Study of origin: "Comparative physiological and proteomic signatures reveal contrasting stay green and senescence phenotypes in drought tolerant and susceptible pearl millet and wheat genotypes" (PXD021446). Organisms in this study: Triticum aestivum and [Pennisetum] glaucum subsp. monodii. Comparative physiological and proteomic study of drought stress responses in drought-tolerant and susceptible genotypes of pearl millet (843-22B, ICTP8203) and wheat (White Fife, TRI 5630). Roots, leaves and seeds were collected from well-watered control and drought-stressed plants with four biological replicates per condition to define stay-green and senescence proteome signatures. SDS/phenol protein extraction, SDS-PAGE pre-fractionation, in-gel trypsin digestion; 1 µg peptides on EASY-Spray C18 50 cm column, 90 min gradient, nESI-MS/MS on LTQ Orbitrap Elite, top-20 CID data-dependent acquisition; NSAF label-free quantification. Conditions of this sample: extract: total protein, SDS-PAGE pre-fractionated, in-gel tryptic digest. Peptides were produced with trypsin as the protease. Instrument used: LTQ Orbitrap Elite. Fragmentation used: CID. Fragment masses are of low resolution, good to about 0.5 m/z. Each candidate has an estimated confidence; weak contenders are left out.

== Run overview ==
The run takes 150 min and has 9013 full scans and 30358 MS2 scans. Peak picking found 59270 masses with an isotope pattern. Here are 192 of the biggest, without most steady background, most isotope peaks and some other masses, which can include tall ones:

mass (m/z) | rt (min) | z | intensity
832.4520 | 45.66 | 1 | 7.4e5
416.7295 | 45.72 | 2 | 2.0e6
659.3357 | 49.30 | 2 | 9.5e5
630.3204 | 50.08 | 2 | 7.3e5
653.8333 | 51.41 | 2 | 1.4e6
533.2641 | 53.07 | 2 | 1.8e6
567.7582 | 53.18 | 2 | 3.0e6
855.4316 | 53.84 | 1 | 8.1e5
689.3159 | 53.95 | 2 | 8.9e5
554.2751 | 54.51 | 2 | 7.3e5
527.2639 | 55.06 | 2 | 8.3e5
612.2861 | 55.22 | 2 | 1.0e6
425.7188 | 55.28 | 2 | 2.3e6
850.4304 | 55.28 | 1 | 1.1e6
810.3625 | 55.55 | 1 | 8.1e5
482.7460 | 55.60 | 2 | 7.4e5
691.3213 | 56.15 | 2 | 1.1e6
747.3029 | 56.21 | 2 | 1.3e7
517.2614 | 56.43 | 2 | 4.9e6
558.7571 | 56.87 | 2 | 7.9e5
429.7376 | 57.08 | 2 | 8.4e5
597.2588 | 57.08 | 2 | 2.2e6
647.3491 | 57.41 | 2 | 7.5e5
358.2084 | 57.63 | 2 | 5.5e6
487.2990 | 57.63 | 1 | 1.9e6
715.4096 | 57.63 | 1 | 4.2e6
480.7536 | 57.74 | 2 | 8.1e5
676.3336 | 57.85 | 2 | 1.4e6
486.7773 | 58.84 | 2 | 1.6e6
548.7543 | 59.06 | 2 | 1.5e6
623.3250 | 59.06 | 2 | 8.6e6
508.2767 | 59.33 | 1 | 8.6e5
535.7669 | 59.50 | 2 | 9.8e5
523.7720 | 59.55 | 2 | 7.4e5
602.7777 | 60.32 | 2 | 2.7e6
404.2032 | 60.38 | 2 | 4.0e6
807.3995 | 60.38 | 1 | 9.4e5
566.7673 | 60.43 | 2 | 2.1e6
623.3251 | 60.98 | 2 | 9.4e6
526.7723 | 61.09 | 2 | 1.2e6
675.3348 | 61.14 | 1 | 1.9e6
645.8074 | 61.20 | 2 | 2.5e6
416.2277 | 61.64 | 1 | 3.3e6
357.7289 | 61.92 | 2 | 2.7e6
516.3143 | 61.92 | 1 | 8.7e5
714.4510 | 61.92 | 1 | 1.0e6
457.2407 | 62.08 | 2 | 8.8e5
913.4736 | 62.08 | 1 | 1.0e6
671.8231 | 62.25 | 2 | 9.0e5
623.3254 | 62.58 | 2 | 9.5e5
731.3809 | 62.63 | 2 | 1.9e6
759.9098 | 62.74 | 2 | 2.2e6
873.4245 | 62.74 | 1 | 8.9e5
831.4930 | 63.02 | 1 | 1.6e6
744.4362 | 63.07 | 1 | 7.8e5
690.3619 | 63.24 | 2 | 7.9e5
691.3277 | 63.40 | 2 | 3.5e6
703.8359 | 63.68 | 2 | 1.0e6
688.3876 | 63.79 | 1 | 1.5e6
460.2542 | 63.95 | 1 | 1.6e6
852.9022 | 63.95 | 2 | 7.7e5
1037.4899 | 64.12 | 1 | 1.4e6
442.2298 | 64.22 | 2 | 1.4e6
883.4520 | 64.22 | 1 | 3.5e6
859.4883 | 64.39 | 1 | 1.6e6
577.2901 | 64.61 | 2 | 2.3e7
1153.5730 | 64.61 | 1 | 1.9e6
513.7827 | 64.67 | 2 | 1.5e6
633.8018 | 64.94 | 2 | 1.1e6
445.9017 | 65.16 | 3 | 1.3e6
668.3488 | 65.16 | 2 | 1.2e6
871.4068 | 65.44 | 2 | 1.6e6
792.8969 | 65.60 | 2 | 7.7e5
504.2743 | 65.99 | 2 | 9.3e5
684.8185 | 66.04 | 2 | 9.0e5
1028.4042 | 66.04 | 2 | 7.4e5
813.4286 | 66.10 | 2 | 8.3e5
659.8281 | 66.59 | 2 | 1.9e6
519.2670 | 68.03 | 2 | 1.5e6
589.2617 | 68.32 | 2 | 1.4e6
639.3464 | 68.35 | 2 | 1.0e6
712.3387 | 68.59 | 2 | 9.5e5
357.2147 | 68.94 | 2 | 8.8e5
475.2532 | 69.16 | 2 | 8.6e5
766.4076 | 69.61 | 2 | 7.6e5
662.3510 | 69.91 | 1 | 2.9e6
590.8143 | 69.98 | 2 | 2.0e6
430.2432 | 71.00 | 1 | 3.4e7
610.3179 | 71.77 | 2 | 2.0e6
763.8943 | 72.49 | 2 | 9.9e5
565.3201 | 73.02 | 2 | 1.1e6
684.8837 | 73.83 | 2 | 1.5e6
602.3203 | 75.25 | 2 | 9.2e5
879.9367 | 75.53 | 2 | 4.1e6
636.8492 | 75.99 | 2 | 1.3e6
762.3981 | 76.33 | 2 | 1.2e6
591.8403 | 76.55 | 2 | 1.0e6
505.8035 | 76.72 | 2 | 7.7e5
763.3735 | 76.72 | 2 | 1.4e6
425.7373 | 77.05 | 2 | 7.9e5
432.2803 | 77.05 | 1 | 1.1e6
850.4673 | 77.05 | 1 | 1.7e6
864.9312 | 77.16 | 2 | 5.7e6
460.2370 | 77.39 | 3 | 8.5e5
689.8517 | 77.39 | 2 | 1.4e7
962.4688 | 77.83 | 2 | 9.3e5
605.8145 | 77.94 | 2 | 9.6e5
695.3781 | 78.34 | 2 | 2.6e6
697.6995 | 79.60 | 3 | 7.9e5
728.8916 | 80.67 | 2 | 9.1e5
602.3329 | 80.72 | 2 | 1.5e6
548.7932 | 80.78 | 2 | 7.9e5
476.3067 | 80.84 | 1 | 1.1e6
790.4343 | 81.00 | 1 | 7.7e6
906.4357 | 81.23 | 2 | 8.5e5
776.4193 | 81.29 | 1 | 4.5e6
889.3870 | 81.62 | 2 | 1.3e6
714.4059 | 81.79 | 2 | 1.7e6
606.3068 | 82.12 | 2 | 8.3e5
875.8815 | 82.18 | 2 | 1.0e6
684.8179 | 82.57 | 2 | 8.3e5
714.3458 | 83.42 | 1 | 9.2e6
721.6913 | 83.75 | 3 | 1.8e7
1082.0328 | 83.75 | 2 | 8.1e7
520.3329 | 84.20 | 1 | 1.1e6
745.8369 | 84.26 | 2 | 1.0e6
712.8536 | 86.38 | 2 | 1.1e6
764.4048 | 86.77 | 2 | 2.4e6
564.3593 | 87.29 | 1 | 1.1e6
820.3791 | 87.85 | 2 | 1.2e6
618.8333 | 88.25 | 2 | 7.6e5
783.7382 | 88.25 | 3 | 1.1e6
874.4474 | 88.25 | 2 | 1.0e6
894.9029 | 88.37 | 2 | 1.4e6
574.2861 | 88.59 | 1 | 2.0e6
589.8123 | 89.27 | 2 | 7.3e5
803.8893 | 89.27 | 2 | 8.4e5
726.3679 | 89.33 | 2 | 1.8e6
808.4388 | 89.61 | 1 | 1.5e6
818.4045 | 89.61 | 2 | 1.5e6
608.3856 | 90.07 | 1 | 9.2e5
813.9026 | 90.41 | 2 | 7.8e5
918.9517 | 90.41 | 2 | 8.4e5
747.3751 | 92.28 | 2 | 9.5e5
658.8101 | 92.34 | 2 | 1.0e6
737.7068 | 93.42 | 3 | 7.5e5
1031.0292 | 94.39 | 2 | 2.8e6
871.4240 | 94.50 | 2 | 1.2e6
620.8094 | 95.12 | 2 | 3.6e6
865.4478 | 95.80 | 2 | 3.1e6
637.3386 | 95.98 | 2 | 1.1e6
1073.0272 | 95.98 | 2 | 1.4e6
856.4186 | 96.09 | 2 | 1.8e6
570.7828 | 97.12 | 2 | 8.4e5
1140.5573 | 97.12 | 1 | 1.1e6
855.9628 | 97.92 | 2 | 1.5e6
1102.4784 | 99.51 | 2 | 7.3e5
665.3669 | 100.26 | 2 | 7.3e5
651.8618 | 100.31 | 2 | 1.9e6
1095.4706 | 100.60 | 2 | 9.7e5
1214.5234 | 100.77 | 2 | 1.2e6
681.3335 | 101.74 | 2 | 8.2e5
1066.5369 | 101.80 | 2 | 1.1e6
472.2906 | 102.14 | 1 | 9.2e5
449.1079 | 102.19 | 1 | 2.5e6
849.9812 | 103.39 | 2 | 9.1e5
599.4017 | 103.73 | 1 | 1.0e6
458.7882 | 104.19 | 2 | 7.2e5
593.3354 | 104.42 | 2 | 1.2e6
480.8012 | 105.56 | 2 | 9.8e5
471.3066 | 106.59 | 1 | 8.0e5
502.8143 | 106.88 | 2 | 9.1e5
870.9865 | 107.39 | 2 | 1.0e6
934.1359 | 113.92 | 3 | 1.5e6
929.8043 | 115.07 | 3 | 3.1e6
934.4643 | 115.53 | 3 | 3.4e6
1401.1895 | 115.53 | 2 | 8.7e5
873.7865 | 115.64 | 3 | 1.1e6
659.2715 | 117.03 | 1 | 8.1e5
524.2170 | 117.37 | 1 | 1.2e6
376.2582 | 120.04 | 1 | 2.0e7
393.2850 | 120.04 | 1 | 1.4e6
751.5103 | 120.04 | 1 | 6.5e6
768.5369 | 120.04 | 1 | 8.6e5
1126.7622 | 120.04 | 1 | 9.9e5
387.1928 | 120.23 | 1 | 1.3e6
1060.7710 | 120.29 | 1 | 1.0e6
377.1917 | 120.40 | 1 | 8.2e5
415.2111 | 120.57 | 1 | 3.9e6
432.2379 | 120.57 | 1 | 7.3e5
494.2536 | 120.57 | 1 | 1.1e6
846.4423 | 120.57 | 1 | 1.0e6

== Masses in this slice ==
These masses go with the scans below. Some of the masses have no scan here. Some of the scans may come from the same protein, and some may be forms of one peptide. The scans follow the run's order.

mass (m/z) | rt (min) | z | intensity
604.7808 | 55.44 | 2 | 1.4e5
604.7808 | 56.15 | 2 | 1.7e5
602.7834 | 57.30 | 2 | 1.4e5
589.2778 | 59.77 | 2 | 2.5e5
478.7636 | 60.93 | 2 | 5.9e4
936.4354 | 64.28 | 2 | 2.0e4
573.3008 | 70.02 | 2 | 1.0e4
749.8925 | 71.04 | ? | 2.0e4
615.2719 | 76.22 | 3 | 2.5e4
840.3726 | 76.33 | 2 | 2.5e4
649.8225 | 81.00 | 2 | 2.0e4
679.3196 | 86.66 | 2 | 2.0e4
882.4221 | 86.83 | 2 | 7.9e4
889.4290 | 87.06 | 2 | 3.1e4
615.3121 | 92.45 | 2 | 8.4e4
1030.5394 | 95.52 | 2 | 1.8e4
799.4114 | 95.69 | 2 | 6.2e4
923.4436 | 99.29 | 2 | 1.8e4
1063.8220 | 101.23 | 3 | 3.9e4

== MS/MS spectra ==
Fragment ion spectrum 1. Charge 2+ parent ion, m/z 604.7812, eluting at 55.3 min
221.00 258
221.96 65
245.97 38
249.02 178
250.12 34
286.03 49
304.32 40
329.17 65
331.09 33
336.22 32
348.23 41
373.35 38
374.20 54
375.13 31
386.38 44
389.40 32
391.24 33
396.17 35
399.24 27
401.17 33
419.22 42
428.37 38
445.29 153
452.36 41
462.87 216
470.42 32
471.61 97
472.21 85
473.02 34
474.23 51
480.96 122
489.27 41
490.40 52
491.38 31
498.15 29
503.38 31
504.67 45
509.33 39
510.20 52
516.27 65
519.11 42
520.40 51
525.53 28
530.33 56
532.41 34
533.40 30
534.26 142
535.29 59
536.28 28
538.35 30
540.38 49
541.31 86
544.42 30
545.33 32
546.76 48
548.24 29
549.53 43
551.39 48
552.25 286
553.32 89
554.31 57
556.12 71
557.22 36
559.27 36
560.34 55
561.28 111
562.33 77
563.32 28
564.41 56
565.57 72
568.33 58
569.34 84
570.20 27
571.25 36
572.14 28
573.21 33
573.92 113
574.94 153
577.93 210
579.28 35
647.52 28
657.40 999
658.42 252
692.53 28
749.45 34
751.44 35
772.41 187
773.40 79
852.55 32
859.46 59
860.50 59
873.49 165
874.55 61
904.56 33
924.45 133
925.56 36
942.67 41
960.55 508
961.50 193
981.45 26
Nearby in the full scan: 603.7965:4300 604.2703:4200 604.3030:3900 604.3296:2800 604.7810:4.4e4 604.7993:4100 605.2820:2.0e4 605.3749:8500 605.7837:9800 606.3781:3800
ID: TFSTDPDAGAAR
Assignment confidence: confident
Also possible: none
Protein: a variant or close relative of DUF679 domain membrane protein 2 (CFC21_099499, A0A9R1N1Z5, Triticum aestivum)
Fragment ions:
y_4	374.20
y_5	445.29
y_6	560.34
y_7	657.40
y_8	772.41
y_9	873.49
y_10	960.55
y_10++	480.96
b_2	249.02
b_3	336.22
b_5	552.25
b_4-H2O	419.22
b_5-H2O	534.26
b_5-H2O iso1	535.29
b_5 iso1	553.32
y_7 iso1	658.42
y_8 iso1	773.40
y_10 iso1	961.50

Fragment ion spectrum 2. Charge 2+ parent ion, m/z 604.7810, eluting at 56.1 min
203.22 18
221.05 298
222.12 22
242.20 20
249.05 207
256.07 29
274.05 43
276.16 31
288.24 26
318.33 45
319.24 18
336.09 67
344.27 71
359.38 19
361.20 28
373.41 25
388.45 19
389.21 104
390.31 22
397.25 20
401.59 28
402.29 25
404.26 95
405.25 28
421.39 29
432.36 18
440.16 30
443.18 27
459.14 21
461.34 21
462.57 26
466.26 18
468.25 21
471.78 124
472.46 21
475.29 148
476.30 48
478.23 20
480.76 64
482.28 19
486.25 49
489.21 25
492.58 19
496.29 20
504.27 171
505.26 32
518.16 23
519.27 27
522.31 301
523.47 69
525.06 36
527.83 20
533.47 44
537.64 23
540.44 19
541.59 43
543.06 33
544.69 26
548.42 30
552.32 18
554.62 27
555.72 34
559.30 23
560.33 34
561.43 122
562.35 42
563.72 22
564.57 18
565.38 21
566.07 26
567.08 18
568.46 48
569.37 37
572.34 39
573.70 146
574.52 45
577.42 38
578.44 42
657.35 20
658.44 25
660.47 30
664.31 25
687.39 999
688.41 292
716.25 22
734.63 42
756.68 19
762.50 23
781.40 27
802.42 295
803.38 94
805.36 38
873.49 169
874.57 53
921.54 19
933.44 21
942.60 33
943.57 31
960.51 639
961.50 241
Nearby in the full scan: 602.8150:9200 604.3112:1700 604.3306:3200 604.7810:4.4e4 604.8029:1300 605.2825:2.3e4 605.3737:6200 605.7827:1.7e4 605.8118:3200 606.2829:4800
ID: TFSADPDAGATR
Assignment confidence: confident
Also possible: none
Protein: a variant or close relative of DUF679 domain membrane protein 2 (CFC21_099499, A0A9R1N1Z5, Triticum aestivum)
Fragment ions:
y_2	276.16
y_4	404.26
y_5	475.29
y_7	687.39
y_8	802.42
y_9	873.49
y_10	960.51
b_2	249.05
b_5	522.31
b_8	805.36
b_10	933.44
y_6-H2O	572.34
y_10-H2O++	471.78
b_4-H2O	389.21
b_5-H2O	504.27
a_2	221.05
b_4-H2O iso1	390.31
y_4 iso1	405.25
y_5 iso1	476.30
b_5-H2O iso1	505.26
b_5 iso1	523.47
y_7 iso1	688.41
y_8 iso1	803.38
y_9 iso1	874.57
y_10 iso1	961.50

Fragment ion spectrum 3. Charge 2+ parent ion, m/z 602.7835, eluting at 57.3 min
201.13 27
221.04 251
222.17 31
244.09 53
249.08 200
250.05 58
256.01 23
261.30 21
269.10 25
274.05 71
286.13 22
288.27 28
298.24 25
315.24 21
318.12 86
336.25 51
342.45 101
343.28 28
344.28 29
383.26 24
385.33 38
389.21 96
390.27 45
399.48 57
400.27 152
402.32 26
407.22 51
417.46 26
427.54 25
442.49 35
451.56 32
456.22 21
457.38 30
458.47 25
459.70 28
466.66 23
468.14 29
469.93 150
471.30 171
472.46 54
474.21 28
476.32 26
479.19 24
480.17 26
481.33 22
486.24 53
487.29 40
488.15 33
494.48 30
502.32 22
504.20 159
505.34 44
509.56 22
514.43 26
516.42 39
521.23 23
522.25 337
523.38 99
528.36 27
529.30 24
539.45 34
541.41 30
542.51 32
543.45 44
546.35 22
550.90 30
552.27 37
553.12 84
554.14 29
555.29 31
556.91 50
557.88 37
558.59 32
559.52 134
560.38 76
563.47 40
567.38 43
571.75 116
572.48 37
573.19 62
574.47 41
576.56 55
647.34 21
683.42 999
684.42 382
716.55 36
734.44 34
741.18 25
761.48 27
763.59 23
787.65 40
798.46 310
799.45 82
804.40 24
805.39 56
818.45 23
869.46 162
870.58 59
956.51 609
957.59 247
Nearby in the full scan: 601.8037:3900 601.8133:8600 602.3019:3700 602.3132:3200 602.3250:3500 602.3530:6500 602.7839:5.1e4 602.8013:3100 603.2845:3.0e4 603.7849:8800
ID: TFSADPDAGPAR
Assignment confidence: confident
Also possible: none
Protein: DUF679 domain membrane protein 2 (CFC21_099499, A0A9R1N1Z5, Triticum aestivum)
Fragment ions:
y_3	343.28
y_4	400.27
y_5	471.30
y_7	683.42
y_7++	342.45
y_8	798.46
y_9	869.46
y_10	956.51
b_2	249.08
b_3	336.25
b_4	407.22
b_5	522.25
b_7	734.44
b_8	805.39
y_4-NH3	383.26
y_10-H2O++	469.93
b_3-H2O	318.12
b_4-H2O	389.21
b_5-H2O	504.20
a_2	221.04
y_5 iso1	472.46
b_5-H2O iso1	505.34
b_5 iso1	523.38
y_7 iso1	684.42
y_8 iso1	799.45
y_9 iso1	870.58
y_10 iso1	957.59

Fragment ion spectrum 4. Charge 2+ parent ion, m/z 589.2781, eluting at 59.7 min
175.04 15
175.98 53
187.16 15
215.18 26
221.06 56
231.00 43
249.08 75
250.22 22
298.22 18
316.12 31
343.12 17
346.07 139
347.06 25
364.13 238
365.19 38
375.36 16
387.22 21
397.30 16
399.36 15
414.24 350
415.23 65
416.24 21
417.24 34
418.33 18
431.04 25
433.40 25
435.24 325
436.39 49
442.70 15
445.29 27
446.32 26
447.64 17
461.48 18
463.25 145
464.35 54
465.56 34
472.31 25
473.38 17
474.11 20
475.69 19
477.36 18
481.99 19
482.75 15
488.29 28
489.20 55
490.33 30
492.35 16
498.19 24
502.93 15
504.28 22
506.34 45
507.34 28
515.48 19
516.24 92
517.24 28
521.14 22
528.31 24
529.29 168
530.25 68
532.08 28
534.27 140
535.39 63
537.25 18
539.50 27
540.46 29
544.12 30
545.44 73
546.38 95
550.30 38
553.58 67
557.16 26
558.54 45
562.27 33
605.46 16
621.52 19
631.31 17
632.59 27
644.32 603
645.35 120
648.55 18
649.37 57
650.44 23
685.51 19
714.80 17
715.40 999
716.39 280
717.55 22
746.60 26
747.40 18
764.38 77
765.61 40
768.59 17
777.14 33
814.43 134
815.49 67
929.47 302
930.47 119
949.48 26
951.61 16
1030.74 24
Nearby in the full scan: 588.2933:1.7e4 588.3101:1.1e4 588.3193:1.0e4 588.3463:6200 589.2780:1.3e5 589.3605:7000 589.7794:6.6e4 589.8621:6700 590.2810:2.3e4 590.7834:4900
ID: FTDVADDPAAR
Assignment confidence: confident
Also possible: none
Protein: Phospholipase D (LOC123182923, A0A3B6A034, Triticum aestivum)
Fragment ions:
y_4	414.24
y_5	529.29
y_6	644.32
y_7	715.40
y_8	814.43
y_9	929.47
b_2	249.08
b_3	364.13
b_4	463.25
b_5	534.27
b_6	649.37
b_7	764.38
b_3-H2O	346.07
b_4-H2O	445.29
b_5-H2O	516.24
a_2	221.06
a_4	435.24
b_3 iso1	365.19
y_4 iso1	415.23
b_4 iso1	464.35
b_5-H2O iso1	517.24
y_5 iso1	530.25
b_5 iso1	535.39
y_6 iso1	645.35
b_6 iso1	650.44
y_7 iso1	716.39
y_8 iso1	815.49
y_9 iso1	930.47

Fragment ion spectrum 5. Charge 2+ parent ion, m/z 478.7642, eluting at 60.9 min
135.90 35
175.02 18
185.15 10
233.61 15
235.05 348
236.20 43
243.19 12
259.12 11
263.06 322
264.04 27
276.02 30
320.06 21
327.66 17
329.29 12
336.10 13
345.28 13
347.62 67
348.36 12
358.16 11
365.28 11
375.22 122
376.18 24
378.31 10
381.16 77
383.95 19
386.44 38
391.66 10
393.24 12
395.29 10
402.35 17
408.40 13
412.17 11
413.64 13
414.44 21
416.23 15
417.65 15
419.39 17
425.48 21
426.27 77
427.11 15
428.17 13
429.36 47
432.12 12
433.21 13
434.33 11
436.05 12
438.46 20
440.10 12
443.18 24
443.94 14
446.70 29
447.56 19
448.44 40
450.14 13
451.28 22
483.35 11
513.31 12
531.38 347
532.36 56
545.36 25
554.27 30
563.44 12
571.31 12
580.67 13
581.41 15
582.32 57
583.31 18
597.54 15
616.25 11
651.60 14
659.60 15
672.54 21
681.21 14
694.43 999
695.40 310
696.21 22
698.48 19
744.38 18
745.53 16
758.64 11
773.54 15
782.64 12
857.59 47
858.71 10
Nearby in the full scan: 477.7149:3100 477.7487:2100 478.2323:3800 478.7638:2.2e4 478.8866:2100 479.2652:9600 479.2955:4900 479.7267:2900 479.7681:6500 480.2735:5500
ID: VYYGVVTR
Assignment confidence: confident
Also possible: none
Protein: DUF679 domain membrane protein 2 (CFC21_099499, A0A9R1N1Z5, Triticum aestivum)
Fragment ions:
y_3	375.22
y_5	531.38
y_6	694.43
y_7	857.59
y_7++	429.36
b_2	263.06
b_3	426.27
b_5	582.32
a_2	235.05
y_3 iso1	376.18
b_3 iso1	427.11
y_5 iso1	532.36
b_5 iso1	583.31
y_6 iso1	695.40
y_7 iso1	858.71

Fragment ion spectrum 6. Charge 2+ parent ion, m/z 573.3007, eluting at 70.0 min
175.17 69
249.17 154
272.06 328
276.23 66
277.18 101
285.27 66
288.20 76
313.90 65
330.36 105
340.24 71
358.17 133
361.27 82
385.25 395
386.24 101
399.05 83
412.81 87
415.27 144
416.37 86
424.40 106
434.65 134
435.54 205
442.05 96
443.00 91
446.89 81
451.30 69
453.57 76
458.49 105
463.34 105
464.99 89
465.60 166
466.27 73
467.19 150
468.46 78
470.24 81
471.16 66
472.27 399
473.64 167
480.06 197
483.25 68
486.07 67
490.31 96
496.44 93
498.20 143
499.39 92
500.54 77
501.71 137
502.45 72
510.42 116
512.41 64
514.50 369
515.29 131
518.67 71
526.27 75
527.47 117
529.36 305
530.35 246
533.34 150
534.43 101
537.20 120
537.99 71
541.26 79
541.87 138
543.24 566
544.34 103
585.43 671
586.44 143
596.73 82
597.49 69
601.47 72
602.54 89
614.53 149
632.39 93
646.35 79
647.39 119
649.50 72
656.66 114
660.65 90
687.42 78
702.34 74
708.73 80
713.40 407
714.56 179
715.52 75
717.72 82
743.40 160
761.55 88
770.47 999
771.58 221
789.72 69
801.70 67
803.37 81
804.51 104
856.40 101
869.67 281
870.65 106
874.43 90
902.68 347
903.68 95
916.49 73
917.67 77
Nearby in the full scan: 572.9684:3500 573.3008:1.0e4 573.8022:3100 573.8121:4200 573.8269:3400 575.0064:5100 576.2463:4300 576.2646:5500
ID: EFVGGAAELPR
Assignment confidence: confident
Also possible: none
Protein: DM2 domain-containing protein (CFC21_064824, A0A9R1H2Y7, Triticum aestivum)
Fragment ions:
y_1	175.17
y_2	272.06
y_3	385.25
y_4	514.50
y_5	585.43
y_7	713.40
y_8	770.47
y_9	869.67
y_9++	435.54
b_2	277.18
b_5	490.31
b_7	632.39
b_9	874.43
b_3-H2O	358.17
b_4-H2O	415.27
b_5-H2O	472.27
b_6-H2O	543.24
b_8-H2O	743.40
a_2	249.17
y_3 iso1	386.24
b_6-H2O iso1	544.34
y_5 iso1	586.44
y_7 iso1	714.56
y_8 iso1	771.58
y_9 iso1	870.65

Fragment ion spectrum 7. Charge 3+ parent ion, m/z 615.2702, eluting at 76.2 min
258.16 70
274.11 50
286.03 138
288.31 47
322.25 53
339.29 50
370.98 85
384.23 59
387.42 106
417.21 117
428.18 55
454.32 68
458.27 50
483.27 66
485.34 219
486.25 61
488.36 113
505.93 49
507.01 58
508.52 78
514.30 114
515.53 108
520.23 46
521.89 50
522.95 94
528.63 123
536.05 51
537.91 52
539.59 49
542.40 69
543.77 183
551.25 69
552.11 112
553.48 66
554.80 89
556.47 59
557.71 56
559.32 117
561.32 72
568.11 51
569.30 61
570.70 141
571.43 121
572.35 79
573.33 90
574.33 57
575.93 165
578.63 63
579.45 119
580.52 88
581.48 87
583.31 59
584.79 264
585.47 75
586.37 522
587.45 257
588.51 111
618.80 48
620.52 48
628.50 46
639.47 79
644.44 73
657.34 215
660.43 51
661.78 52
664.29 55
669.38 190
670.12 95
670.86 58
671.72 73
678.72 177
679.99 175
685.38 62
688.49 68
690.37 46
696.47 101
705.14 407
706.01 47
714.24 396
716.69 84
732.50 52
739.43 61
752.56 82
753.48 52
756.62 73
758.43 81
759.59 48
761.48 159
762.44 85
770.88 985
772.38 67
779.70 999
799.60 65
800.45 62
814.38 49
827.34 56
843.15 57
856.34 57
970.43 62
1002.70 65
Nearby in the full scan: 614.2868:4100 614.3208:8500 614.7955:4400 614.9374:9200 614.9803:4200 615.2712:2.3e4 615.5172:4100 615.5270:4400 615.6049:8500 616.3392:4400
ID: DGLMATHDEDTATYFR with an M+1 precursor
Assignment confidence: confident
Also possible: none
Protein: Phospholipase D (LOC123182923, A0A3B6A034, Triticum aestivum)
Fragment ions:
y_2	322.25
y_3	485.34
y_4	586.37
y_5	657.34
y_6	758.43
y_9++	559.32
y_12++	714.24
y_13++	779.70
b_4	417.21
b_5	488.36
b_9	970.43
b_13++	679.99
b_14++	761.48
y_11-H2O++	669.38
b_11-H2O++	584.79
b_14-H2O++	752.56
a_3	258.16
y_3 iso1	486.25
y_4 iso1	587.45
y_6 iso1	759.59

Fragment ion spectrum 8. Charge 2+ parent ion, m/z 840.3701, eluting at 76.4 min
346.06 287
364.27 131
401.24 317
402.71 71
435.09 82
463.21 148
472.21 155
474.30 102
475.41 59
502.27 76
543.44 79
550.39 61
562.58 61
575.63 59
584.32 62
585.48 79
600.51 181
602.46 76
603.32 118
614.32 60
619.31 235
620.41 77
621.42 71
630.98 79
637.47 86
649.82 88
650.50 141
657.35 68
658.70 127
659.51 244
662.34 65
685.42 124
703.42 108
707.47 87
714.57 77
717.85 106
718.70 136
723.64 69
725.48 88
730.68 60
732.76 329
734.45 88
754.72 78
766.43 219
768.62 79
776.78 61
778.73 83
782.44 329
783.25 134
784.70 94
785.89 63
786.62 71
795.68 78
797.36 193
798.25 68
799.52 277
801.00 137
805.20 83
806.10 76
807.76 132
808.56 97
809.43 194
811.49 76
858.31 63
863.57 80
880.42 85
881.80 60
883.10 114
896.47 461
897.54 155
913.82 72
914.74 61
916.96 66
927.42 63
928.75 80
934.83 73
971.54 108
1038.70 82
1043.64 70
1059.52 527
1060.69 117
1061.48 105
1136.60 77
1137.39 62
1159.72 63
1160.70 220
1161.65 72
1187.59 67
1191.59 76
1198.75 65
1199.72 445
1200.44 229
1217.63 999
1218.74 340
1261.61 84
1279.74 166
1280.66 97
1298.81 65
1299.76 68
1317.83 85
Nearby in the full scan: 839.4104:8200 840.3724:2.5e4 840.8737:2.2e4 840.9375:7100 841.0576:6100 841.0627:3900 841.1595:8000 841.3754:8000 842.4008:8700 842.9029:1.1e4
ID: DTFVGTYNYM[Oxidation]APER
Assignment confidence: confident
Also possible: none
Protein: mitogen-activated protein kinase kinase (LOC123098798, W5EJ68, Triticum aestivum)
Fragment ions:
y_3	401.24
y_4	472.21
y_5	619.31
y_6	782.44
y_7	896.47
y_8	1059.52
y_9	1160.70
y_10	1217.63
y_12++	732.76
b_3	364.27
b_4	463.21
b_11	1279.74
b_5-H2O	502.27
b_6-H2O	603.32
b_7-H2O	766.43
b_8-H2O	880.42
b_10-NH3	1191.59
b_11-H2O	1261.61
y_5 iso1	620.41
y_6 iso1	783.25
y_7 iso1	897.54
y_8 iso1	1060.69
y_9 iso1	1161.65
y_10 iso1	1218.74
b_11 iso1	1280.66

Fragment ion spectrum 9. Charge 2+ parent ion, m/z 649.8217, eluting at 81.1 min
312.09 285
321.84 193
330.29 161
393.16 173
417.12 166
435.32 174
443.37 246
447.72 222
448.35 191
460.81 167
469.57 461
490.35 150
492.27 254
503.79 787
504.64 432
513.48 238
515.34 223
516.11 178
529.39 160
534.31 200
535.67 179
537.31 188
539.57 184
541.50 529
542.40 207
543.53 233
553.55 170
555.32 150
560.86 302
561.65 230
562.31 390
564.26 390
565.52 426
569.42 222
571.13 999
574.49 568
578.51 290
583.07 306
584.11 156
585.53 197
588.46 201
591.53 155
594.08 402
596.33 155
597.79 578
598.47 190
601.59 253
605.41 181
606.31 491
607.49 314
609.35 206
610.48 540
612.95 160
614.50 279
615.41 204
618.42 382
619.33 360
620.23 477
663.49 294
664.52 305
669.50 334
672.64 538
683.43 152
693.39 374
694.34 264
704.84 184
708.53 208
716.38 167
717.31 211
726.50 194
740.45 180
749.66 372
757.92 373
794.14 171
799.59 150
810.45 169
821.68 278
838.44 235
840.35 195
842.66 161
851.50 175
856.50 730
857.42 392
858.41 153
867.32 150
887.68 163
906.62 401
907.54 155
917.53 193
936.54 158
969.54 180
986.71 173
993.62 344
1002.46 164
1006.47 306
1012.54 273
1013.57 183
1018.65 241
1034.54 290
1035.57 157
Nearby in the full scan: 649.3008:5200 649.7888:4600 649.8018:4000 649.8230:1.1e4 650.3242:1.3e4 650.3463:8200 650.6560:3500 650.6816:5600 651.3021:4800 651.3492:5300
ID: DTLLYSNVKMD
Assignment confidence: confident
Also possible: none
Protein: DUF7794 domain-containing protein (CFC21_099251, A0A9R1LYV4, Triticum aestivum)
Fragment ions:
y_3	393.16
y_4	492.27
y_5	606.31
y_6	693.39
y_7	856.50
y_8	969.54
b_3	330.29
b_4	443.37
b_8	906.62
b_9	1034.54
y_7-H2O	838.44
y_7 iso1	857.42
b_8 iso1	907.54
b_9 iso1	1035.57

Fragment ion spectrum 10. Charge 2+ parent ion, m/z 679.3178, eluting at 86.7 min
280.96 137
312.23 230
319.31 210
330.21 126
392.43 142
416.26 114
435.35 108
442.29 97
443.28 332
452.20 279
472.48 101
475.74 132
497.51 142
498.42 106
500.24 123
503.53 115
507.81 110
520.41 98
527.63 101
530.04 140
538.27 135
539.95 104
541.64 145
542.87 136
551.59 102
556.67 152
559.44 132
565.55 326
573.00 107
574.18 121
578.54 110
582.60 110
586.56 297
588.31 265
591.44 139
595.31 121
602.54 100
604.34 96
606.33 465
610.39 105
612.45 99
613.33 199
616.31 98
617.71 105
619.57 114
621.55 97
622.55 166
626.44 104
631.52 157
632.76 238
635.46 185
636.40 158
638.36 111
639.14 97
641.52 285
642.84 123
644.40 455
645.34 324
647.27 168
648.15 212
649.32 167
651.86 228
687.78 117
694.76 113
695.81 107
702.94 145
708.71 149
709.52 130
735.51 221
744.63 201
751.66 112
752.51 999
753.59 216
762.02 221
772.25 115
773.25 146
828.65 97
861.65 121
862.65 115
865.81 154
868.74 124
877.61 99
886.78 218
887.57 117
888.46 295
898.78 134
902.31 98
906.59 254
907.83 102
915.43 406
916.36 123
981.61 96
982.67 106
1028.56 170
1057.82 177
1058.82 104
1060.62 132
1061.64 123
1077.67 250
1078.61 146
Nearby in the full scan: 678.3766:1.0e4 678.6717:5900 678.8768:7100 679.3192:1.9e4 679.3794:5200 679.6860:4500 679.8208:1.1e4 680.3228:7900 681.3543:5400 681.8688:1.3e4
Relative to scan 9, this peptide measures about 58.99 Da heavier. The peaks in common include that scan's b_3, b_4 and b_8. Shifted by that mass: scan 9's y_3 to 452.20, y_6 to 752.51, y_7 to 915.43, y_8 to 1028.56.
ID: DTLLYSNVK[Carbamyl]M[Oxidation]D
Assignment confidence: probable
Also possible: none
Protein: DUF7794 domain-containing protein (CFC21_099251, A0A9R1LYV4, Triticum aestivum)
Fragment ions:
y_3	452.20
y_6	752.51
y_7	915.43
y_8	1028.56
b_3	330.21
b_4	443.28
b_5	606.33
b_8	906.59
b_9	1077.67
b_3-H2O	312.23
b_5-H2O	588.31
b_8-H2O	888.46
y_6 iso1	753.59
y_7 iso1	916.36
b_9 iso1	1078.61

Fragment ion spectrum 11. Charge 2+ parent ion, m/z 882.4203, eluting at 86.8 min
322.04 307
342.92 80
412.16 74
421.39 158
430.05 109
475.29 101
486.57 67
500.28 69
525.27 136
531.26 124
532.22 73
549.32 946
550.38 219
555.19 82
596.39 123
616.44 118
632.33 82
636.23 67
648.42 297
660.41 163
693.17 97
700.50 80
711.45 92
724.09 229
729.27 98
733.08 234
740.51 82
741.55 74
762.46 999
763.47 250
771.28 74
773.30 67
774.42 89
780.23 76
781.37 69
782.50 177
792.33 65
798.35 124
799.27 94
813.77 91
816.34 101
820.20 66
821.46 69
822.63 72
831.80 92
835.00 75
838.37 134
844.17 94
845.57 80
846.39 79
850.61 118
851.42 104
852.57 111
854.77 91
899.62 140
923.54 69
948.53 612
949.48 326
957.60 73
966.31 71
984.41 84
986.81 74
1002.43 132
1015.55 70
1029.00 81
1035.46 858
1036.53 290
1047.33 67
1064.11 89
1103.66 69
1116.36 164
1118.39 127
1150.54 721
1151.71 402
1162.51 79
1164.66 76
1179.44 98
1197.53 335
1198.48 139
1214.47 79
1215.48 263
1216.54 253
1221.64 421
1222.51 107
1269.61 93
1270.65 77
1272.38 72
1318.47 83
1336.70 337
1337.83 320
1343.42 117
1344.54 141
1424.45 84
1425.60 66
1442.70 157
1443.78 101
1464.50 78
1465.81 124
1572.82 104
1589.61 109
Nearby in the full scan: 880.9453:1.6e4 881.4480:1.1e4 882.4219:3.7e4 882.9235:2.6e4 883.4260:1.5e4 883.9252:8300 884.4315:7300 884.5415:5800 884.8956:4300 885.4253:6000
ID: EAVQDADSWNVQVFR
Assignment confidence: confident
Also possible: none
Protein: Phospholipase D (LOC123182923, A0A3B6A034, Triticum aestivum)
Fragment ions:
y_2	322.04
y_3	421.39
y_4	549.32
y_5	648.42
y_6	762.46
y_7	948.53
y_8	1035.46
y_9	1150.54
y_10	1221.64
y_11	1336.70
y_12++	733.08
y_13++	782.50
b_7	729.27
b_8	816.34
b_9	1002.43
b_10	1116.36
b_11	1215.48
b_13	1442.70
b_14	1589.61
y_4-H2O	531.26
b_5-H2O	525.27
b_6-H2O	596.39
b_8-H2O	798.35
b_9-H2O	984.41
b_11-H2O	1197.53
b_14-NH3	1572.82
y_4 iso1	550.38
y_6 iso1	763.47
y_7 iso1	949.48
y_8 iso1	1036.53
y_9 iso1	1151.71
b_11 iso1	1216.54
y_10 iso1	1222.51
y_11 iso1	1337.83
b_13 iso1	1443.78

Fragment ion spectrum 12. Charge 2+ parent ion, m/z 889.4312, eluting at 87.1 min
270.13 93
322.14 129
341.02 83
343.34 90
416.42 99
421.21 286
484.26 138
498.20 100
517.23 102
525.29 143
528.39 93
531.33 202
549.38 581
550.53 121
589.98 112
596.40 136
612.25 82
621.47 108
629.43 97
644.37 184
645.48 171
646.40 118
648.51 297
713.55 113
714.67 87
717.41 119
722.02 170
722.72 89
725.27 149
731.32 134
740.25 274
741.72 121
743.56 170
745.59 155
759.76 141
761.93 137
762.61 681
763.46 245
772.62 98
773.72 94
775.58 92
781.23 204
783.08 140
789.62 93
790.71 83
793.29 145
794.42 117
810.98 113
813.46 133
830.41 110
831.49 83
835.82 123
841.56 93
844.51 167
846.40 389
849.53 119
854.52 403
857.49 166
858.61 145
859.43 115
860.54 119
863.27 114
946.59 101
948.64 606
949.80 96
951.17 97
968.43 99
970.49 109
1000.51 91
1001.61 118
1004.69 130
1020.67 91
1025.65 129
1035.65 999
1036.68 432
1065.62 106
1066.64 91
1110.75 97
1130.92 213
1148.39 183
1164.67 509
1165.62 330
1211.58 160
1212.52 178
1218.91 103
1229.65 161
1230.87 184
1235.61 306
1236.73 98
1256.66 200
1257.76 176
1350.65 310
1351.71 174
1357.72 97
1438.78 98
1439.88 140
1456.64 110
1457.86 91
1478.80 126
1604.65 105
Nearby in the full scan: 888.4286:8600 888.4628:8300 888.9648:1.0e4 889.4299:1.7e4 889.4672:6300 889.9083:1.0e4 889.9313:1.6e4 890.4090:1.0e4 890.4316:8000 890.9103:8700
ID: EAVQDAESWNVQVFR
Assignment confidence: confident
Also possible: none
Protein: a variant or close relative of Phospholipase D (LOC123182923, A0A3B6A034, Triticum aestivum)
Fragment ions:
y_2	322.14
y_3	421.21
y_4	549.38
y_5	648.51
y_6	762.61
y_7	948.64
y_8	1035.65
y_9	1164.67
y_10	1235.61
y_11	1350.65
y_12	1478.80
y_12++	740.25
y_13++	789.62
b_7	743.56
b_8	830.41
b_11	1229.65
b_12	1357.72
b_13	1456.64
y_4-H2O	531.33
b_5-H2O	525.29
b_6-H2O	596.40
b_8-NH3	813.46
b_11-H2O	1211.58
b_11-NH3	1212.52
b_13-H2O	1438.78
y_4 iso1	550.53
y_6 iso1	763.46
y_7 iso1	949.80
y_8 iso1	1036.68
y_9 iso1	1165.62
y_10 iso1	1236.73
y_11 iso1	1351.71

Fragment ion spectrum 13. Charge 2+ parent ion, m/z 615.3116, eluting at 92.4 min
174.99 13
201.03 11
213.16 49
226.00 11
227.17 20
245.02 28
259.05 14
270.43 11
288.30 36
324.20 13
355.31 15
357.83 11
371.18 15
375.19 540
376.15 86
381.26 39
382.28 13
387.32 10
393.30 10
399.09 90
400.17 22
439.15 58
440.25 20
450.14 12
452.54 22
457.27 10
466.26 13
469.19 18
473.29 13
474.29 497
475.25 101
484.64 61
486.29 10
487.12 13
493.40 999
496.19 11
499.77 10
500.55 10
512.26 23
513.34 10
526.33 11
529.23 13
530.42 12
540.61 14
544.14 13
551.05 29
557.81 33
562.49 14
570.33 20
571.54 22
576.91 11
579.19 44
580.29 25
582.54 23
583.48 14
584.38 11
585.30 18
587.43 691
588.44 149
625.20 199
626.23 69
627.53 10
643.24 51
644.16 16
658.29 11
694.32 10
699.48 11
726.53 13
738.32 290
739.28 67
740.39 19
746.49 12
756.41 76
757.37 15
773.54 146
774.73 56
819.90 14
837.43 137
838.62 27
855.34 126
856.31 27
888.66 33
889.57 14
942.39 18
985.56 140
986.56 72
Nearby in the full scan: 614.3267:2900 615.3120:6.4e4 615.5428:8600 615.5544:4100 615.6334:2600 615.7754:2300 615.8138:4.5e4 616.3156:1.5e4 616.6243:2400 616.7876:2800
ID: EDPDWLVSLR
Assignment confidence: confident
Also possible: none
Protein: Lysosomal Pro-X carboxypeptidase (CFC21_036267, A0A9R1F8S1, Triticum aestivum)
Fragment ions:
y_2	288.30
y_3	375.19
y_4	474.29
y_5	587.43
y_6	773.54
y_8	985.56
y_8++	493.40
b_2	245.02
b_5	643.24
b_7	855.34
b_4-H2O	439.15
b_5-H2O	625.20
b_6-H2O	738.32
b_7-H2O	837.43
y_3 iso1	376.15
b_4-H2O iso1	440.25
y_4 iso1	475.25
y_5 iso1	588.44
b_5 iso1	644.16
b_6-H2O iso1	739.28
y_6 iso1	774.73
b_7-H2O iso1	838.62
b_7 iso1	856.31
y_8 iso1	986.56

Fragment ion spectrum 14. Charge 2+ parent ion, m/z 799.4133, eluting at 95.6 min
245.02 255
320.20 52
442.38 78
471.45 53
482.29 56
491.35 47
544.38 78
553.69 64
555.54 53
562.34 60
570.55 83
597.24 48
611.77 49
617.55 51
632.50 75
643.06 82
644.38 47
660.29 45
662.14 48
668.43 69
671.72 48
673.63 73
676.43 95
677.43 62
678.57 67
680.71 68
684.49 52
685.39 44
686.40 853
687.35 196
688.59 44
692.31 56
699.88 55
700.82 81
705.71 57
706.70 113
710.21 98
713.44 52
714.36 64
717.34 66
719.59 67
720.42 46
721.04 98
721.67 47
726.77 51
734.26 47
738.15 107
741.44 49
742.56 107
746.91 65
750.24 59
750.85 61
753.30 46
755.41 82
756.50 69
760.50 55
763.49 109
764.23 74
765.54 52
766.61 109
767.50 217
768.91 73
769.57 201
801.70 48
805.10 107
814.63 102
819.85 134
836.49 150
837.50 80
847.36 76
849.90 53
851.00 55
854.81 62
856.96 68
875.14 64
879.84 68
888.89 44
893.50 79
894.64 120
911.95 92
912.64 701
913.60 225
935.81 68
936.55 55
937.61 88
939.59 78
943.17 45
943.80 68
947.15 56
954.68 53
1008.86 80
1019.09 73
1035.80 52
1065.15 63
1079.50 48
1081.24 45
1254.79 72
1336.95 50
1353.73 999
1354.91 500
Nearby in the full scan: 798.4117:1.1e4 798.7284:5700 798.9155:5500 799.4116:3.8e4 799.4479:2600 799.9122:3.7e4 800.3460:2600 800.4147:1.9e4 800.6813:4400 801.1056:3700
ID: ILVESLEQPMNVPE
Assignment confidence: possible
Also possible: none
Protein: mitogen-activated protein kinase kinase (LOC123098798, W5EJ68, Triticum aestivum), if the peptide is right
Fragment ions:
y_2	245.02
y_6	686.40
y_7	814.63
b_8	912.64
b_11	1254.79
b_12	1353.73
y_6-H2O	668.43
b_7-H2O	766.61
b_8-H2O	894.64
y_6 iso1	687.35
b_8 iso1	913.60
b_12 iso1	1354.91

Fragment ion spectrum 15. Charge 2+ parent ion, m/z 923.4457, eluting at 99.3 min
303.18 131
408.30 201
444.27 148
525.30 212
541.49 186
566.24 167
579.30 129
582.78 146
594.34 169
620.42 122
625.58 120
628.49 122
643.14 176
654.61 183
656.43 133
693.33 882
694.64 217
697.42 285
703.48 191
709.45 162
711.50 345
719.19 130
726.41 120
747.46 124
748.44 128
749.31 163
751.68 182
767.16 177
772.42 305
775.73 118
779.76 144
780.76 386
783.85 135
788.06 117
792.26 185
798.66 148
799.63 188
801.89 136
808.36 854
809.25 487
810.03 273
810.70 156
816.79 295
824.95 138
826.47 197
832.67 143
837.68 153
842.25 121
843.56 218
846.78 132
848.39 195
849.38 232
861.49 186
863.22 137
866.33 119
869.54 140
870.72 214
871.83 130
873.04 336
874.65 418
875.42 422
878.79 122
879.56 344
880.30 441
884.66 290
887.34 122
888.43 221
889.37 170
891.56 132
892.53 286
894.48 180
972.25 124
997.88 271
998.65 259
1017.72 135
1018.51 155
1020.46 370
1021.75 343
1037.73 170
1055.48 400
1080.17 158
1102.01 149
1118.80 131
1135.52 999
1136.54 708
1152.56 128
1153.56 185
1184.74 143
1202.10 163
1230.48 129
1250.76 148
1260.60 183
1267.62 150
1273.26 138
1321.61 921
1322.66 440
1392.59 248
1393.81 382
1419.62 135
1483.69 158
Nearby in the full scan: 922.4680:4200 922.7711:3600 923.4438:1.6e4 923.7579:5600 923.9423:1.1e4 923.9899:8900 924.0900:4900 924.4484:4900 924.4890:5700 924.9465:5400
ID: VEGPAAWDVLDNFEQR
Assignment confidence: confident
Also possible: none
Protein: Phospholipase D (LOC123182923, A0A3B6A034, Triticum aestivum)
Fragment ions:
y_2	303.18
y_4	579.30
y_5	693.33
y_6	808.36
y_8	1020.46
y_9	1135.52
y_10	1321.61
y_11	1392.59
y_13++	780.76
b_6	525.30
b_7	711.50
b_8	826.47
b_11	1153.56
b_12	1267.62
y_6 iso1	809.25
y_9 iso1	1136.54
y_10 iso1	1322.66

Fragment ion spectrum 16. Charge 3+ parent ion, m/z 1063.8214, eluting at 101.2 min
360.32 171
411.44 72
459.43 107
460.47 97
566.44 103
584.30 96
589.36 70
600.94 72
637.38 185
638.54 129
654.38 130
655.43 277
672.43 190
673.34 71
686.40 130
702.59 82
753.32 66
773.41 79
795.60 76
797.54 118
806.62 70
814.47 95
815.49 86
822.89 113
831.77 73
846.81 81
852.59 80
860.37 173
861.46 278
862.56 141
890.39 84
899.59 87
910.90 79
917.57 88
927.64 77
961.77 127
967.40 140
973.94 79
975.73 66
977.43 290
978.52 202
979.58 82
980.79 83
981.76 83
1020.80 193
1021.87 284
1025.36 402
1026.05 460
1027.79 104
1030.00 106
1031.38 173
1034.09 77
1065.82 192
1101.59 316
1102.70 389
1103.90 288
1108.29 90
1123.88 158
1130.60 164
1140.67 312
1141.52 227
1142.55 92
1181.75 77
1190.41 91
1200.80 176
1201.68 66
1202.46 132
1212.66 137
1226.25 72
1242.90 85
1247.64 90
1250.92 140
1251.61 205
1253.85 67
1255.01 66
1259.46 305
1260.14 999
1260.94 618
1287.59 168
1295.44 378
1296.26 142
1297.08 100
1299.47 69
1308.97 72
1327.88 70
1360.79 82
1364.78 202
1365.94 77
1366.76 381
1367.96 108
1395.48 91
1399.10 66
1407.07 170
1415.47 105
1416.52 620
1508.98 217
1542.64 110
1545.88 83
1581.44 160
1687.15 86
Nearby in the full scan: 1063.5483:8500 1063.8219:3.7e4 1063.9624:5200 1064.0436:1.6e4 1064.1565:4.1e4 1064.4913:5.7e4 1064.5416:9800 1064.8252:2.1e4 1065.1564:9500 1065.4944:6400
ID: SGGDGNLAPFDVQTADGFDNAYYQNLVGQR
Assignment confidence: probable
Also possible: none
Protein: Peroxidase (CFC21_110171, A0A9R1MMF6, Triticum aestivum)
Fragment ions:
y_3	360.32
y_4	459.43
y_6	686.40
y_7	814.47
y_8	977.43
y_9	1140.67
y_22++	1259.46
y_23++	1295.44
b_8	672.43
b_11	1031.38
b_12	1130.60
b_16	1545.88
b_16++	773.41
b_21++	1025.36
y_7-NH3	797.54
b_7-NH3	584.30
b_8-H2O	654.38
b_8-NH3	655.43
b_8 iso1	673.34
y_8 iso1	978.52
y_9 iso1	1141.52

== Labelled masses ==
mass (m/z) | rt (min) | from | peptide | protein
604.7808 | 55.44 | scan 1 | TFSTDPDAGAAR | a variant or close relative of DUF679 domain membrane protein 2 (A0A9R1N1Z5)
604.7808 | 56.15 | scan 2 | TFSADPDAGATR | a variant or close relative of DUF679 domain membrane protein 2 (A0A9R1N1Z5)
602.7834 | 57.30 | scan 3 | TFSADPDAGPAR | DUF679 domain membrane protein 2 (A0A9R1N1Z5)
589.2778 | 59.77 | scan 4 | FTDVADDPAAR | Phospholipase D (A0A3B6A034)
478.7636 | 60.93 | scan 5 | VYYGVVTR | DUF679 domain membrane protein 2 (A0A9R1N1Z5)
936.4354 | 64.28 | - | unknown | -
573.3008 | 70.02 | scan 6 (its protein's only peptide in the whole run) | EFVGGAAELPR | DM2 domain-containing protein (A0A9R1H2Y7) (rests on one peptide)
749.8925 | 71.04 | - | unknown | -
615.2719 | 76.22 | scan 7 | DGLMATHDEDTATYFR with an M+1 precursor | Phospholipase D (A0A3B6A034)
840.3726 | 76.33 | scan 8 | DTFVGTYNYM[Oxidation]APER | mitogen-activated protein kinase kinase (W5EJ68)
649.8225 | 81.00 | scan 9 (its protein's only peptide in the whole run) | DTLLYSNVKMD | DUF7794 domain-containing protein (A0A9R1LYV4) (rests on one peptide)
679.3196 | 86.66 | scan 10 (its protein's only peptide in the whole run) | DTLLYSNVK[Carbamyl]M[Oxidation]D | DUF7794 domain-containing protein (A0A9R1LYV4) (rests on one peptide)
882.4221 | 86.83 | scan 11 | EAVQDADSWNVQVFR | Phospholipase D (A0A3B6A034)
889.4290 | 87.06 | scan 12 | EAVQDAESWNVQVFR | a variant or close relative of Phospholipase D (A0A3B6A034)
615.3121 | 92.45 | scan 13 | EDPDWLVSLR | Lysosomal Pro-X carboxypeptidase (A0A9R1F8S1)
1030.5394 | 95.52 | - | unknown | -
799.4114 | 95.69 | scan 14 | ILVESLEQPMNVPE (uncertain) | mitogen-activated protein kinase kinase (W5EJ68), if the peptide is right
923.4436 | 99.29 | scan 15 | VEGPAAWDVLDNFEQR | Phospholipase D (A0A3B6A034)
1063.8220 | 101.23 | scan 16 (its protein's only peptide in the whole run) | SGGDGNLAPFDVQTADGFDNAYYQNLVGQR | Peroxidase (A0A9R1MMF6) (rests on one peptide)

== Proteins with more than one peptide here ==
- Scans 1, 2, 3 and 5: 4 peptides of DUF679 domain membrane protein 2 (CFC21_099499, A0A9R1N1Z5, Triticum aestivum) or of its close relatives.
- Scans 4, 7, 11, 12 and 15: 5 peptides of Phospholipase D (LOC123182923, A0A3B6A034, Triticum aestivum) or of its close relatives.